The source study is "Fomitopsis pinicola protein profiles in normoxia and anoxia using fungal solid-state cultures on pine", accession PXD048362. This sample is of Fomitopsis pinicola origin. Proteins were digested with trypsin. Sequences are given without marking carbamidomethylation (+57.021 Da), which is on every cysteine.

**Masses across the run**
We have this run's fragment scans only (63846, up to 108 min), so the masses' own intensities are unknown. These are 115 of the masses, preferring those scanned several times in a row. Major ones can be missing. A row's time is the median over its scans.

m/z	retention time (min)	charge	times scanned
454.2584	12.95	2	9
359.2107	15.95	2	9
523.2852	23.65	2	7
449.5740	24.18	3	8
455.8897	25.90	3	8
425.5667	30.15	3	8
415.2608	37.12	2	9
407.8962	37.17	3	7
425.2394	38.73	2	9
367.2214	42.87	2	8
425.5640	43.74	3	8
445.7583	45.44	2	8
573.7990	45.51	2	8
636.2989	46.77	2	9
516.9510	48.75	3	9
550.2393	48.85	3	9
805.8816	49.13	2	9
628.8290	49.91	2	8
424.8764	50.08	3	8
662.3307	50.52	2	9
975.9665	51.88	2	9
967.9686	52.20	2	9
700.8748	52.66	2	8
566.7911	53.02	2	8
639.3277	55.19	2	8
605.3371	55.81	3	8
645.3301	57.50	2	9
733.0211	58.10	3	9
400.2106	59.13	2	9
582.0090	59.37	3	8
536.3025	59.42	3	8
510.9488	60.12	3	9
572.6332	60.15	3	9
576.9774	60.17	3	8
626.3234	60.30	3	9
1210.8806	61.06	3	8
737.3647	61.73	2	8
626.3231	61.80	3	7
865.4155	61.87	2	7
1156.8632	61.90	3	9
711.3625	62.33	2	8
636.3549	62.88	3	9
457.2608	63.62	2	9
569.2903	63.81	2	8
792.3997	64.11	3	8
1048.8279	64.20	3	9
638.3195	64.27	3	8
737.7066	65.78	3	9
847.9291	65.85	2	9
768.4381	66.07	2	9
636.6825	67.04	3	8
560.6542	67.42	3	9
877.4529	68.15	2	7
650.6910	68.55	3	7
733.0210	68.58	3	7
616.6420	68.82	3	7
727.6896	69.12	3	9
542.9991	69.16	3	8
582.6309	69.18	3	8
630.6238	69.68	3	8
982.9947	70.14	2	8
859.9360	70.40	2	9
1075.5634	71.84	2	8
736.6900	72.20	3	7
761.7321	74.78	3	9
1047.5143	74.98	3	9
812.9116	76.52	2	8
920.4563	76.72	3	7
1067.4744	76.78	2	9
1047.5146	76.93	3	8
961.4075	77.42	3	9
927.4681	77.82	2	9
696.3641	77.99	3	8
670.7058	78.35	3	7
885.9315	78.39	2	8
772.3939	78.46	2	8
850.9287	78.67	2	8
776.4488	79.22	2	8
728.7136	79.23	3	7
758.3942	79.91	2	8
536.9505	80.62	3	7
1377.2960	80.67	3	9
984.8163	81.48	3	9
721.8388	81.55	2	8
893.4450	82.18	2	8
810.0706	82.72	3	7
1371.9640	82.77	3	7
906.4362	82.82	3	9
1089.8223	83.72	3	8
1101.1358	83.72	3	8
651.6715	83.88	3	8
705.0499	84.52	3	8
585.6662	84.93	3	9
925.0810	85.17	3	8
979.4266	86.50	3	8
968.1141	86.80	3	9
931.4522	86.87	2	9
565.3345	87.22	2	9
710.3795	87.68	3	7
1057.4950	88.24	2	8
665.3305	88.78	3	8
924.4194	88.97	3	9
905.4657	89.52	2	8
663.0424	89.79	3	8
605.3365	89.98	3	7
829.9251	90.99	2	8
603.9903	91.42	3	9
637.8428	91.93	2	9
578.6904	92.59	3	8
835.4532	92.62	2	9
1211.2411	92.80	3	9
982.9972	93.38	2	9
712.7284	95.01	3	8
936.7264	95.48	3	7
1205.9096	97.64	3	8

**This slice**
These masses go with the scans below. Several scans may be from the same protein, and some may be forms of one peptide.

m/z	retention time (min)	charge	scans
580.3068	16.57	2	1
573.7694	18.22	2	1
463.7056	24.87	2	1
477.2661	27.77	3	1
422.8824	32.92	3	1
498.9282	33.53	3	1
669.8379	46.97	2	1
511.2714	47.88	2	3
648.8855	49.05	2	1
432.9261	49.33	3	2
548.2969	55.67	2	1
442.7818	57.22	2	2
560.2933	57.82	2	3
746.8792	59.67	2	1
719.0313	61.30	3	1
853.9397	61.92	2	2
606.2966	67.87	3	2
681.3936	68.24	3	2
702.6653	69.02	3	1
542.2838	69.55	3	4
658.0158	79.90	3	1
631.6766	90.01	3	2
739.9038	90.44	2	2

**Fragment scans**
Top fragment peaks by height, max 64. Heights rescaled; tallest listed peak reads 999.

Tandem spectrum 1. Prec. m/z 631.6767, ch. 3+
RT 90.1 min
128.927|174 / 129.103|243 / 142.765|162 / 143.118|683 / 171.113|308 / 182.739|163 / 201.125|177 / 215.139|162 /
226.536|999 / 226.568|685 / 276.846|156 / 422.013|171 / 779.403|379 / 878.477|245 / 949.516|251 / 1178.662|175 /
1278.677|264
Suggested sequence: AVSMIITDLAVFDVDRK (high, 90%)
Interpreted peaks:
129.103,y(1)-H2O
143.118,a(2)
171.113,b(2)
779.403,y(6)
878.477,y(7)
949.516,y(8)
1278.677,y(11)

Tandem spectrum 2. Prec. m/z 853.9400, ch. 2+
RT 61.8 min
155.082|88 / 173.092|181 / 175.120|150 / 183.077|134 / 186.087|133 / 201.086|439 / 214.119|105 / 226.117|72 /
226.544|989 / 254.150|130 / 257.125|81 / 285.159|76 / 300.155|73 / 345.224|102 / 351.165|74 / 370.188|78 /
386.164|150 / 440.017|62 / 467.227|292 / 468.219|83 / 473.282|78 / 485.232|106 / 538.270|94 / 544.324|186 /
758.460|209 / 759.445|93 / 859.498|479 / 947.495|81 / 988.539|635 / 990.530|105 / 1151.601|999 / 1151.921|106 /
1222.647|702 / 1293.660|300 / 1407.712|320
Suggested sequence: EAVNAAYETTLAQGLR (very high, 99%)
Interpreted peaks:
173.092,a(2)
175.120,y(1)
183.077,b(2)-H2O
186.087,internal NA
201.086,b(2)
214.119,internal VN
257.125,internal NAA
300.155,b(3)
345.224,y(3)
467.227,b(5)-H2O
473.282,y(4)
485.232,b(5)
538.270,b(6)-H2O
544.324,y(5)
758.460,y(7)
859.498,y(8)
988.539,y(9)
1151.601,y(10)
1222.647,y(11)
1293.660,y(12)
1407.712,y(13)

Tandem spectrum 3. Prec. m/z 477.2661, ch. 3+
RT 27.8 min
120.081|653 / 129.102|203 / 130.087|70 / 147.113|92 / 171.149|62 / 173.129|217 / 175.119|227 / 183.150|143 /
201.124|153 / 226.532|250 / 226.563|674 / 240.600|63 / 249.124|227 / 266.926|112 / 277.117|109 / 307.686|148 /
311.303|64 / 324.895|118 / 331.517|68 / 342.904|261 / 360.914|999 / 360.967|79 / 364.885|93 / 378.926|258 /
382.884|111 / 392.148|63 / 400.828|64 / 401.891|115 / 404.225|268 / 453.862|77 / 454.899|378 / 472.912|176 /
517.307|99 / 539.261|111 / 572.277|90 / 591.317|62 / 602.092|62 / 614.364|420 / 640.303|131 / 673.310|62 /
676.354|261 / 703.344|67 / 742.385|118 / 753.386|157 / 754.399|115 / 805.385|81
Suggested sequence: VVKECSLPITGAR (high, 90%)
Interpreted peaks:
171.149,a(2)
175.119,y(1)
307.686,y(6)²⁺
404.225,y(4)
517.307,y(5)
614.364,y(6)
703.344,b(6)

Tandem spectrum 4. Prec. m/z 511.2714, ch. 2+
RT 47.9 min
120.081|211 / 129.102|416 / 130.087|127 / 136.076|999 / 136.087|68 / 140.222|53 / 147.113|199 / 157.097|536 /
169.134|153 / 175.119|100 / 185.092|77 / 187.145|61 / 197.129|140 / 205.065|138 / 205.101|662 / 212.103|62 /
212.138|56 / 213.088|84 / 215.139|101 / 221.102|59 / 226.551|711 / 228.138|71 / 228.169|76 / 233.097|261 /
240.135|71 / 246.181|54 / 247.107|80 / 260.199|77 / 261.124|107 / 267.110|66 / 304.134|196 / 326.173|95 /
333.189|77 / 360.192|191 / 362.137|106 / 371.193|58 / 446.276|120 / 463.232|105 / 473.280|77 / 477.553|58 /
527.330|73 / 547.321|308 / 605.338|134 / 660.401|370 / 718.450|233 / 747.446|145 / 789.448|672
Suggested sequence: TMELTLTGR (very high, 99%)
Interpreted peaks:
175.119,y(1)
205.101,a(2)
233.097,b(2)
333.189,y(3)
362.137,b(3)
446.276,y(4)
547.321,y(5)
660.401,y(6)
789.448,y(7)

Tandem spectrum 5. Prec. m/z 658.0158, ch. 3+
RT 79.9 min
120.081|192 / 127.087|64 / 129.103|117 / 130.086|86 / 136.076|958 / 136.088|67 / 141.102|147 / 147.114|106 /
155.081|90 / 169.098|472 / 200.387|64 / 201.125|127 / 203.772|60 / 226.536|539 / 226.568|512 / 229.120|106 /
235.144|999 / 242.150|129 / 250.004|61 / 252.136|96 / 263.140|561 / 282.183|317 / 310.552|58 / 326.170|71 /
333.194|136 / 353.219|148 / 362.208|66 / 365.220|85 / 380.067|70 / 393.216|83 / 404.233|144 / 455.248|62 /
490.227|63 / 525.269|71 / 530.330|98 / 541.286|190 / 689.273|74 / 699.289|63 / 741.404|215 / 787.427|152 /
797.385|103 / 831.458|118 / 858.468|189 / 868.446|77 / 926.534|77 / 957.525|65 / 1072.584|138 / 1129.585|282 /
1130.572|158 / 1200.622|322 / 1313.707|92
Suggested sequence: YVVEPALAGDVAFVHAWK (very high, 99%)
Interpreted peaks:
120.081,imm F
129.103,y(1)-H2O
130.086,y(1)-NH3
136.076,imm Y
141.102,internal PA-CO
147.114,y(1)
169.098,internal PA
201.125,internal VE-CO
229.120,internal VE
235.144,a(2)
242.150,internal LAG
263.140,b(2)
282.183,internal PAL
326.170,internal VEP
333.194,y(2)
353.219,internal PALA
362.208,b(3)
404.233,y(3)
525.269,internal PALAGD
541.286,y(4)
741.404,y(14)²⁺
787.427,y(6)
858.468,y(7)
957.525,y(8)
1129.585,y(10)
1200.622,y(11)
1313.707,y(12)

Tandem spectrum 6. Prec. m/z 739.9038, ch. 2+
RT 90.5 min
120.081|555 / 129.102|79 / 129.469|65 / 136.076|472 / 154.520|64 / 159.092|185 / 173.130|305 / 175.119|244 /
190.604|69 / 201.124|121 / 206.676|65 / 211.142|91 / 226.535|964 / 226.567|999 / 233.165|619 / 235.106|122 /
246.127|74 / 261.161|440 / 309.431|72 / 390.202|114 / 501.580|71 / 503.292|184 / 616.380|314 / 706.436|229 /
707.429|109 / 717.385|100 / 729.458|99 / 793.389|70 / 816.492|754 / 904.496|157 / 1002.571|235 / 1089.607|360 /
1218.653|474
Suggested sequence: FLESWSLLTQVR (very high, 99%)
Interpreted peaks:
120.081,imm F
159.092,imm W
173.130,internal SL-CO
175.119,y(1)
201.124,internal SL
233.165,a(2)
261.161,b(2)
390.202,b(3)
503.292,y(4)
616.380,y(5)
729.458,y(6)
816.492,y(7)
1002.571,y(8)
1089.607,y(9)
1218.653,y(10)

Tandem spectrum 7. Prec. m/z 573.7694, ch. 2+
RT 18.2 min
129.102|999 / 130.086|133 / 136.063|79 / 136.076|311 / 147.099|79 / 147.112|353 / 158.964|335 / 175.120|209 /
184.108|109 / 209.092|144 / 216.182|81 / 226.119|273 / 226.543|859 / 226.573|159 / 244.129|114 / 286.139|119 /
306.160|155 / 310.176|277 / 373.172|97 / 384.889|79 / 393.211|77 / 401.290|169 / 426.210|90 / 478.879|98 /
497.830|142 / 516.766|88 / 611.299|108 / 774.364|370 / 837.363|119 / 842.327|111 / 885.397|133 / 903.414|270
Suggested sequence: DKEYSDVYK (very high, 99%)
Interpreted peaks:
129.102,y(1)-H2O
130.086,y(1)-NH3
136.076,imm Y
147.112,y(1)
226.119,b(2)-H2O
244.129,b(2)
306.160,y(5)²⁺
310.176,y(2)
373.172,b(3)
611.299,y(5)
774.364,y(6)
837.363,b(7)
885.397,y(7)-H2O
903.414,y(7)

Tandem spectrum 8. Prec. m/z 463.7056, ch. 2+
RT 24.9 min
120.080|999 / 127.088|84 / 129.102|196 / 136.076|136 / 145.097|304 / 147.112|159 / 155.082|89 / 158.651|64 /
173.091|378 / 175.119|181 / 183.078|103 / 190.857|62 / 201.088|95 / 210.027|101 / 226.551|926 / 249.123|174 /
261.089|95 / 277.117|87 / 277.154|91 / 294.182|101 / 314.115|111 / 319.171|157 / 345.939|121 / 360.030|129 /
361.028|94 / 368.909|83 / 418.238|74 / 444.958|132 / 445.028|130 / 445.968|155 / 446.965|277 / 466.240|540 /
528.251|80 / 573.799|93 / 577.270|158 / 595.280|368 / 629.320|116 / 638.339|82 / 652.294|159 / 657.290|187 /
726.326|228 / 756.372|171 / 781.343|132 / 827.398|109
Suggested sequence: EAMEFSGR (very high, 99%)
Interpreted peaks:
120.080,imm F
173.091,a(2)
175.119,y(1)
183.078,b(2)-H2O
201.088,b(2)
314.115,b(3)-H2O
319.171,y(3)
466.240,y(4)
577.270,y(5)-H2O
595.280,y(5)
726.326,y(6)

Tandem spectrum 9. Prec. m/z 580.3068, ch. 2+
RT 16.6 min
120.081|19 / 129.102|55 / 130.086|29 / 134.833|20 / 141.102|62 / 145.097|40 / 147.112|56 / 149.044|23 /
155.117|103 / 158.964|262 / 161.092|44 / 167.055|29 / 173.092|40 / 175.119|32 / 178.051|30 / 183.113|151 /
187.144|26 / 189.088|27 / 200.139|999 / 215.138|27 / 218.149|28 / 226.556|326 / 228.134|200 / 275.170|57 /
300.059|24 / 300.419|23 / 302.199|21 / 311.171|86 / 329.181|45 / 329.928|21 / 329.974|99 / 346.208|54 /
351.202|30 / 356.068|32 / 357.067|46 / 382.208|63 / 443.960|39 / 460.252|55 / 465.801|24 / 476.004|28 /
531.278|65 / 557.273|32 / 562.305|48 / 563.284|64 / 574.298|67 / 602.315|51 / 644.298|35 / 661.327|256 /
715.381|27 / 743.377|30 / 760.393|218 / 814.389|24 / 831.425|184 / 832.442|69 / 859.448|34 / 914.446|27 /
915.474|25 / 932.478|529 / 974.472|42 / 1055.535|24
Suggested sequence: NITAVSNNAGAK (very high, 99%)
Interpreted peaks:
129.102,y(1)-H2O
130.086,y(1)-NH3
145.097,internal TA-CO
147.112,y(1)
173.092,internal TA
187.144,internal IT-CO
200.139,a(2)
215.138,internal IT
218.149,y(2)
228.134,b(2)
275.170,y(3)
311.171,b(3)-H2O
329.181,b(3)
346.208,y(4)
382.208,b(4)-H2O
460.252,y(5)
557.273,y(6)-NH3
574.298,y(6)
644.298,y(7)-NH3
661.327,y(7)
743.377,y(8)-NH3
760.393,y(8)
831.425,y(9)
932.478,y(10)

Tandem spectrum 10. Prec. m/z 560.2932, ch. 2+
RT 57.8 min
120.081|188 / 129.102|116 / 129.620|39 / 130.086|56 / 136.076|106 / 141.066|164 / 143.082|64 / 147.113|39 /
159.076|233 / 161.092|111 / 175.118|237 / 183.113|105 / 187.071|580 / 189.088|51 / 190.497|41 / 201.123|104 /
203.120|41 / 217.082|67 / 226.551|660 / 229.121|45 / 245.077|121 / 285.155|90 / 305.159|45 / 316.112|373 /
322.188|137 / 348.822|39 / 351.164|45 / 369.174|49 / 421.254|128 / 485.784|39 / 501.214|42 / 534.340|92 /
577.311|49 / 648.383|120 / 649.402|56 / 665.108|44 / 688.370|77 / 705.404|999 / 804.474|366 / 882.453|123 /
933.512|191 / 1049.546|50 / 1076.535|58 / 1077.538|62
Suggested sequence: ADEVGNLVFR (very high, 99%)
Interpreted peaks:
120.081,imm F
159.076,a(2)
175.118,y(1)
187.071,b(2)
217.082,internal DE-CO
245.077,internal DE
285.155,internal GNL
305.159,y(2)-NH3
316.112,b(3)
322.188,y(2)
421.254,y(3)
534.340,y(4)
648.383,y(5)
688.370,y(6)-NH3
705.404,y(6)
804.474,y(7)
933.512,y(8)

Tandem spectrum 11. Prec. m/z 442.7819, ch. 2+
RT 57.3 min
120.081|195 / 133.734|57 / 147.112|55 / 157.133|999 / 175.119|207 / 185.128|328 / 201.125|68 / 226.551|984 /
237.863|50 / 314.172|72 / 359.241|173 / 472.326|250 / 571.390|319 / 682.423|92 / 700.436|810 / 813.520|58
Suggested sequence: AIEVLALR (very high, 99%)
Interpreted peaks:
157.133,a(2)
175.119,y(1)
185.128,b(2)
314.172,b(3)
359.241,y(3)
472.326,y(4)
571.390,y(5)
682.423,y(6)-H2O
700.436,y(6)
813.520,y(7)

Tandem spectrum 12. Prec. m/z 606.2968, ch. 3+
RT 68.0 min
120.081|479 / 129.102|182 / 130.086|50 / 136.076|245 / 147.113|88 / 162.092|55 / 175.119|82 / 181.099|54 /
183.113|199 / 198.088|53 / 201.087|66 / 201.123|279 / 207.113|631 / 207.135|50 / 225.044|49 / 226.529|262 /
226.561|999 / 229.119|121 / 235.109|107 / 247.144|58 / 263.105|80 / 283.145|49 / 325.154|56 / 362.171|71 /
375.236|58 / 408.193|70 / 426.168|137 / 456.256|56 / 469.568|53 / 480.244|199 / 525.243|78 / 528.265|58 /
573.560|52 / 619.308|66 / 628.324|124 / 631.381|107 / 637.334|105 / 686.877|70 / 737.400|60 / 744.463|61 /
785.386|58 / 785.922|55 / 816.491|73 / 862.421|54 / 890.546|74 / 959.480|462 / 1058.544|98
Suggested sequence: SFYDFVVPKDEDTVR (very high, 99%)
Interpreted peaks:
120.081,imm F
136.076,imm Y
175.119,y(1)
207.113,a(2)
235.109,b(2)
362.171,internal DFV
375.236,y(3)
426.168,internal FYD
480.244,y(8)²⁺
528.265,y(13)³⁺
619.308,y(5)
862.421,y(7)
959.480,y(8)
1058.544,y(9)

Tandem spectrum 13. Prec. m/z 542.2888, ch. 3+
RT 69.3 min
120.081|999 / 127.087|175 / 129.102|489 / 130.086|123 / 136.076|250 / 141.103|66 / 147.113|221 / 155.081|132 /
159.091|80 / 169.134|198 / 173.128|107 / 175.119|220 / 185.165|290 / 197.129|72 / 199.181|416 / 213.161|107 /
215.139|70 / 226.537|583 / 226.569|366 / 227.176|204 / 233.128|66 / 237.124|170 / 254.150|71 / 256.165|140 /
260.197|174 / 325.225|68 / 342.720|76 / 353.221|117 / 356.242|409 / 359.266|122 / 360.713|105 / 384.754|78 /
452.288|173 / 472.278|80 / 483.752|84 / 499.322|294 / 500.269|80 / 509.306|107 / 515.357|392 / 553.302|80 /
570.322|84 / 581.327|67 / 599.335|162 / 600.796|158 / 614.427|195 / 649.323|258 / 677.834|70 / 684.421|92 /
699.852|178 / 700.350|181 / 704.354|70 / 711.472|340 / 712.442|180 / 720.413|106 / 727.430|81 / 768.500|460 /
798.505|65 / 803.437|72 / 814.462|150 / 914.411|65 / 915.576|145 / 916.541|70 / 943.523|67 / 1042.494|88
Suggested sequence: IITPYAMDFELRR (very high, 99%)
Interpreted peaks:
120.081,imm F
136.076,imm Y
175.119,y(1)
199.181,a(2)
227.176,b(2)
360.713,y(5)²⁺
483.752,y(7)²⁺
570.322,b(5)-H2O
600.796,y(9)²⁺
649.323,y(10)²⁺
699.852,y(11)²⁺
700.350,y(11)²⁺ M+1
720.413,y(5)
Probably co-isolated: IVKEEIFGPVGVVIK (3+), giving y(1) 147.113, b(2) 213.161, y(2) 260.197, y(3) 359.266, y(5) 515.357, y(6) 614.427, y(8) 768.500

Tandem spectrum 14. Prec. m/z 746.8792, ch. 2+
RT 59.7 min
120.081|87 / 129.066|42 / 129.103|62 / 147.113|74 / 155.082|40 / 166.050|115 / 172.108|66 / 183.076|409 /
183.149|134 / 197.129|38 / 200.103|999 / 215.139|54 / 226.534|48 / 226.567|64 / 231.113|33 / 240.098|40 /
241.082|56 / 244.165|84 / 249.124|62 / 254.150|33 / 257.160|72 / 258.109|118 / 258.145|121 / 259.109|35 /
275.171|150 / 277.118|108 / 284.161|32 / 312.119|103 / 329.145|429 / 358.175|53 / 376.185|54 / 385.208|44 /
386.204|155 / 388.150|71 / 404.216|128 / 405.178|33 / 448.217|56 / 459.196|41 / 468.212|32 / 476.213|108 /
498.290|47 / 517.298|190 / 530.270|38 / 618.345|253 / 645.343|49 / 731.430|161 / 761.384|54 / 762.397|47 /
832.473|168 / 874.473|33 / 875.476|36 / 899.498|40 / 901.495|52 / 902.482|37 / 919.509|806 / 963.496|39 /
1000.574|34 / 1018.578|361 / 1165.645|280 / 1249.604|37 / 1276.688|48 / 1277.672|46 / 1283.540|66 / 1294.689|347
Suggested sequence: no confident match
Some peaks fit a peptide that may have been co-isolated: AQEFVSTLTLEQK (2+), giving y(1) 147.113, b(2) 200.103, y(2) 275.171, b(3) 329.145, y(3) 404.216, b(4) 476.213, y(4) 517.298, y(5) 618.345, y(6) 731.430, y(7) 832.473, y(8) 919.509, y(9) 1018.578, y(10) 1165.645, y(11) 1294.689

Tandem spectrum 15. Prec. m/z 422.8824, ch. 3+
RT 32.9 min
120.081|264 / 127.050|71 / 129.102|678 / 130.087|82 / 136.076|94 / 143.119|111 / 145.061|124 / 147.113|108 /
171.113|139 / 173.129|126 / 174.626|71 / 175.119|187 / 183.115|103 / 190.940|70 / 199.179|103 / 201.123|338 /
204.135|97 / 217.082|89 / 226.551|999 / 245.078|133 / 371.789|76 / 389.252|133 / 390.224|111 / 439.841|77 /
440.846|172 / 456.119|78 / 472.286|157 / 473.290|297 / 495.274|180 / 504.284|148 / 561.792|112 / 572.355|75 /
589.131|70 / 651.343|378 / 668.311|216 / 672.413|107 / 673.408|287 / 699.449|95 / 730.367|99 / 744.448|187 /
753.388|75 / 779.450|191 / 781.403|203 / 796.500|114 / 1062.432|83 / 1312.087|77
Suggested sequence: GSDEVKFDTLR (very high, 99%)
Interpreted peaks:
120.081,imm F
127.050,b(2)-H2O
145.061,b(2)
175.119,y(1)
389.252,y(3)
390.224,y(6)²⁺
495.274,y(8)-H2O²⁺
504.284,y(4)
561.792,y(9)²⁺
651.343,y(5)
779.450,y(6)

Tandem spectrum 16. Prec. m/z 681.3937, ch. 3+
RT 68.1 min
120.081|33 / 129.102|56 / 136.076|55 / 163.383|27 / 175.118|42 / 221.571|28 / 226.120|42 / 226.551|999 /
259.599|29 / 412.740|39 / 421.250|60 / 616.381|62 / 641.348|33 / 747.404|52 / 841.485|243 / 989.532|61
Suggested sequence: YLKGEVGIELVPQGTLVAR (high, 90%)
Interpreted peaks:
136.076,imm Y
175.118,y(1)
412.740,y(8)-NH3²⁺
421.250,y(8)²⁺
616.381,y(6)
641.348,b(12)-NH3²⁺
747.404,b(7)
841.485,y(8)
989.532,b(9)

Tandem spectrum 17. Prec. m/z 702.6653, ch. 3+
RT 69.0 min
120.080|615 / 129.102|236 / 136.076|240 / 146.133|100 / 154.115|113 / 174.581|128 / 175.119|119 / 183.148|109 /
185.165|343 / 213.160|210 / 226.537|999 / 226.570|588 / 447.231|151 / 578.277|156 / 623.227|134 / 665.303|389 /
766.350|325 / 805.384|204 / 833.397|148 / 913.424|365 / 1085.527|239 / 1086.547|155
Suggested sequence: VLADGTYATETAFTSMSNAR (high, 90%)
Interpreted peaks:
120.080,imm F
136.076,imm Y
175.119,y(1)
185.165,a(2)
213.160,b(2)
447.231,y(4)
578.277,y(5)
665.303,y(6)
766.350,y(7)
913.424,y(8)

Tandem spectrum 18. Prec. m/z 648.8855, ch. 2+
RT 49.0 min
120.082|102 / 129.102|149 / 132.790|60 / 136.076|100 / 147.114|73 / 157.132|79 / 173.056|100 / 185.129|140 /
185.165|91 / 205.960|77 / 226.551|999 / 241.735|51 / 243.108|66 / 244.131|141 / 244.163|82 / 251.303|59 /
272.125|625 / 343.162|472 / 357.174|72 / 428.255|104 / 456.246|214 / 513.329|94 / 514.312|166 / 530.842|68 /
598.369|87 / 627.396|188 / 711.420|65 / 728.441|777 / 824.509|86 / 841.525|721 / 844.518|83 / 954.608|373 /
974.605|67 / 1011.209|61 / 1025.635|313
Suggested sequence: DGVALITLNRPK (very high, 99%)
Interpreted peaks:
129.102,y(1)-H2O
147.114,y(1)
173.056,b(2)
185.129,internal AL
244.131,a(3)
244.163,y(2)
272.125,b(3)
343.162,b(4)
456.246,b(5)
513.329,y(9)²⁺
514.312,y(4)
627.396,y(5)
711.420,y(6)-NH3
728.441,y(6)
824.509,y(7)-NH3
841.525,y(7)
954.608,y(8)
1025.635,y(9)

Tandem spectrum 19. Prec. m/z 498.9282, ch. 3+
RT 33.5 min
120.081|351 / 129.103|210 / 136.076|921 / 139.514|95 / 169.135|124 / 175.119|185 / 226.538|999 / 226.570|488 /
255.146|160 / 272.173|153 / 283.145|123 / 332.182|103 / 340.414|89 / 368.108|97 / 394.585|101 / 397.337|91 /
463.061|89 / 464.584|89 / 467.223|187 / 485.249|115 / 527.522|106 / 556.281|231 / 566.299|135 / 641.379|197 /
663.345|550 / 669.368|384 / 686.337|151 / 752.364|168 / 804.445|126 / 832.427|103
Suggested sequence: RAQEALYPVYER (very high, 99%)
Interpreted peaks:
136.076,imm Y
175.119,y(1)
332.182,y(5)²⁺
467.223,y(3)
485.249,b(4)
556.281,b(5)
566.299,y(4)
663.345,y(5)
669.368,b(6)
832.427,b(7)

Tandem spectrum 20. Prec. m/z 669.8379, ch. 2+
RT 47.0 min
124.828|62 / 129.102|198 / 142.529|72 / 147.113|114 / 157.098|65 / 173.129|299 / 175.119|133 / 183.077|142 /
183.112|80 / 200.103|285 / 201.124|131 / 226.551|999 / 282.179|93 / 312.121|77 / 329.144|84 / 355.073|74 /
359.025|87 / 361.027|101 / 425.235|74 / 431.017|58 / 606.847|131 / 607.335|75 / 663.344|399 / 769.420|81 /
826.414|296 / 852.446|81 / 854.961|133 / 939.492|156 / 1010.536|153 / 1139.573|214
Against scan 19, the neutral mass is about 156.10 Da lighter. Shared peaks include that scan's y(1) and y(5). Moved by the same mass: scan 19's b(4) to 329.144 (b(3) here).
Suggested sequence: AQEALYPVYER (very high, 99%)
Interpreted peaks:
175.119,y(1)
183.077,b(2)-NH3
200.103,b(2)
312.121,b(3)-NH3
329.144,b(3)
663.344,y(5)
826.414,y(6)
939.492,y(7)
1010.536,y(8)
1139.573,y(9)

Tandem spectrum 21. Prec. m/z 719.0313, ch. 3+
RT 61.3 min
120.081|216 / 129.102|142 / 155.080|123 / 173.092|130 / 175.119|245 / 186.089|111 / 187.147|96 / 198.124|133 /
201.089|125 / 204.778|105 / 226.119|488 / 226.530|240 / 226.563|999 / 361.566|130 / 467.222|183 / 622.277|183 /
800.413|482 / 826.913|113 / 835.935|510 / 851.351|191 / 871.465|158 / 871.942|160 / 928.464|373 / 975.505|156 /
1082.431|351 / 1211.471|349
Suggested sequence: EAVNAAYETTLAQGLRYER (high, 90%)
Interpreted peaks:
173.092,a(2)
175.119,y(1)
201.089,b(2)
467.222,y(3)
800.413,y(13)²⁺
826.913,y(14)-H2O²⁺
835.935,y(14)²⁺
928.464,y(16)²⁺
975.505,y(8)-NH3

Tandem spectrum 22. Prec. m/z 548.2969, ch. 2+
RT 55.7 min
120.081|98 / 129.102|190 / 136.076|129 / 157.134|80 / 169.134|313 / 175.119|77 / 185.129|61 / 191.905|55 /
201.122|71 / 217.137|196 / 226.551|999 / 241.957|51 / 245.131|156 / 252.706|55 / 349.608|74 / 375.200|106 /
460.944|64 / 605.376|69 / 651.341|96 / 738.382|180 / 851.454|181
Suggested sequence: LMISYLGGNK (high, 90%)
Interpreted peaks:
129.102,y(1)-H2O
136.076,imm Y
217.137,a(2)
245.131,b(2)
375.200,y(4)
651.341,y(6)
738.382,y(7)
851.454,y(8)

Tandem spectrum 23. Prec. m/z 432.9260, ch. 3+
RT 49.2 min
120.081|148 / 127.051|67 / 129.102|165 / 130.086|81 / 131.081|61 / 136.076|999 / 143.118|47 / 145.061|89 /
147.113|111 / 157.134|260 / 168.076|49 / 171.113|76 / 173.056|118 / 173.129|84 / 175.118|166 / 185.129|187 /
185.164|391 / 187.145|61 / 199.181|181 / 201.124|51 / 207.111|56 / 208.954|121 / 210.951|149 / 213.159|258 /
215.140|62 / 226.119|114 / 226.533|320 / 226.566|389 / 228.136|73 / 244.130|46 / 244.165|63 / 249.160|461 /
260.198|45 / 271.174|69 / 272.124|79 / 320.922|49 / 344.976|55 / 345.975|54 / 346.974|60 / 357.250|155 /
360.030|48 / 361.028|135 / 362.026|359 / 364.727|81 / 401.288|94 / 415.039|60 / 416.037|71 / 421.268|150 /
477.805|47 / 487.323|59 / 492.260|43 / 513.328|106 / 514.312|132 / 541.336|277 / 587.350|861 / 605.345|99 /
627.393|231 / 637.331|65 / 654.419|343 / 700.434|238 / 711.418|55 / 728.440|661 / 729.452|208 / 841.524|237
Same neutral mass as scan 18, in a different charge state and at about the same time. Shared peaks include that scan's b(3), y(1), y(2), y(4), y(5), y(6), y(7) and y(9)²⁺.
Suggested sequence: DGVALITLNRPK (very high, 99%)
Interpreted peaks:
129.102,y(1)-H2O
130.086,y(1)-NH3
145.061,a(2)
147.113,y(1)
173.056,b(2)
228.136,internal GVA
244.130,a(3)
244.165,y(2)
272.124,b(3)
364.727,y(6)²⁺
421.268,y(7)²⁺
477.805,y(8)²⁺
513.328,y(9)²⁺
514.312,y(4)
627.393,y(5)
711.418,y(6)-NH3
728.440,y(6)
841.524,y(7)

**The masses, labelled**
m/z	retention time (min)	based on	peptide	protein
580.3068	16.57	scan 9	NITAVSNNAGAK	Succinyl-CoA:3-ketoacid-coenzyme A transferase (S8EPL1)
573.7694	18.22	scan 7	DKEYSDVYK	Probable enoyl-CoA hydratase, mitochondrial (S8F3B0)
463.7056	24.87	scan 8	EAMEFSGR	Succinyl-CoA:3-ketoacid-coenzyme A transferase (S8EPL1)
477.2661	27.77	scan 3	VVKECSLPITGAR	Succinyl-CoA:3-ketoacid-coenzyme A transferase (S8EPL1)
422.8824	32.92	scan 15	GSDEVKFDTLR	Coatomer subunit beta (A0A165T4B7)
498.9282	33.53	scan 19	RAQEALYPVYER	Nucleosome assembly protein (S8FBV3)
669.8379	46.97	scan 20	AQEALYPVYER	Nucleosome assembly protein (S8FBV3)
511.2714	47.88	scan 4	TMELTLTGR	Probable enoyl-CoA hydratase, mitochondrial (S8F3B0)
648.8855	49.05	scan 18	DGVALITLNRPK	Probable enoyl-CoA hydratase, mitochondrial (S8F3B0)
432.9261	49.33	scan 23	DGVALITLNRPK	Probable enoyl-CoA hydratase, mitochondrial (S8F3B0)
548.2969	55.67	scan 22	LMISYLGGNK	Succinyl-CoA:3-ketoacid-coenzyme A transferase (S8EPL1)
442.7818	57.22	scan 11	AIEVLALR	Succinyl-CoA:3-ketoacid-coenzyme A transferase (S8EPL1)
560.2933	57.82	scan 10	ADEVGNLVFR	Succinyl-CoA:3-ketoacid-coenzyme A transferase (S8EPL1)
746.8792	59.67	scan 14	unassigned	-
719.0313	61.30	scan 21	EAVNAAYETTLAQGLRYER	Probable enoyl-CoA hydratase, mitochondrial (S8F3B0)
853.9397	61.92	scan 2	EAVNAAYETTLAQGLR	Probable enoyl-CoA hydratase, mitochondrial (S8F3B0)
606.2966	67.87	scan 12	SFYDFVVPKDEDTVR	PAS domain-containing protein (S8DZE2)
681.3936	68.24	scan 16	YLKGEVGIELVPQGTLVAR	Succinyl-CoA:3-ketoacid-coenzyme A transferase (S8EPL1)
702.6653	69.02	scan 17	VLADGTYATETAFTSMSNAR	Coatomer subunit beta (A0A165T4B7)
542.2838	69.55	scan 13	IITPYAMDFELRR	PAS domain-containing protein (S8DZE2)
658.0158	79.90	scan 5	YVVEPALAGDVAFVHAWK	Succinyl-CoA:3-ketoacid-coenzyme A transferase (S8EPL1)
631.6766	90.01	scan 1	AVSMIITDLAVFDVDRK	Succinyl-CoA:3-ketoacid-coenzyme A transferase (S8EPL1)
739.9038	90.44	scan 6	FLESWSLLTQVR	Probable enoyl-CoA hydratase, mitochondrial (S8F3B0)

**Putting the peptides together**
- Scans 1, 3, 5, 8, 9, 10, 11, 16 and 22: 9 peptides of Succinyl-CoA:3-ketoacid-coenzyme A transferase (FOMPIDRAFT_158854, S8EPL1, Fomitopsis schrenkii). These scans cover residues 87-98, 114-123, 129-147, 194-201, 203-230, 283-290 and 463-492 of its 527 residues.
- Scans 2, 4, 6, 7, 18, 21 and 23: 6 peptides of Probable enoyl-CoA hydratase, mitochondrial (FOMPIDRAFT_1026546, S8F3B0, Fomitopsis schrenkii). These scans cover residues 16-27, 76-84, 87-98, 159-167 and 211-229 of its 259 residues.
- Scans 12 and 13: 2 peptides of PAS domain-containing protein (FOMPIDRAFT_1032339, S8DZE2, Fomitopsis schrenkii). These scans cover residues 126-138 and 222-236 of its 347 residues.
- Scans 15 and 17: 2 peptides of Coatomer subunit beta (DAEQUDRAFT_722544, A0A165T4B7, Daedalea quercina). These scans cover residues 32-42 and 523-542 of its 957 residues.
- Scans 19 and 20: 2 peptides of Nucleosome assembly protein (FOMPIDRAFT_1024329, S8FBV3, Fomitopsis schrenkii). These scans cover residues 50-61 of its 272 residues.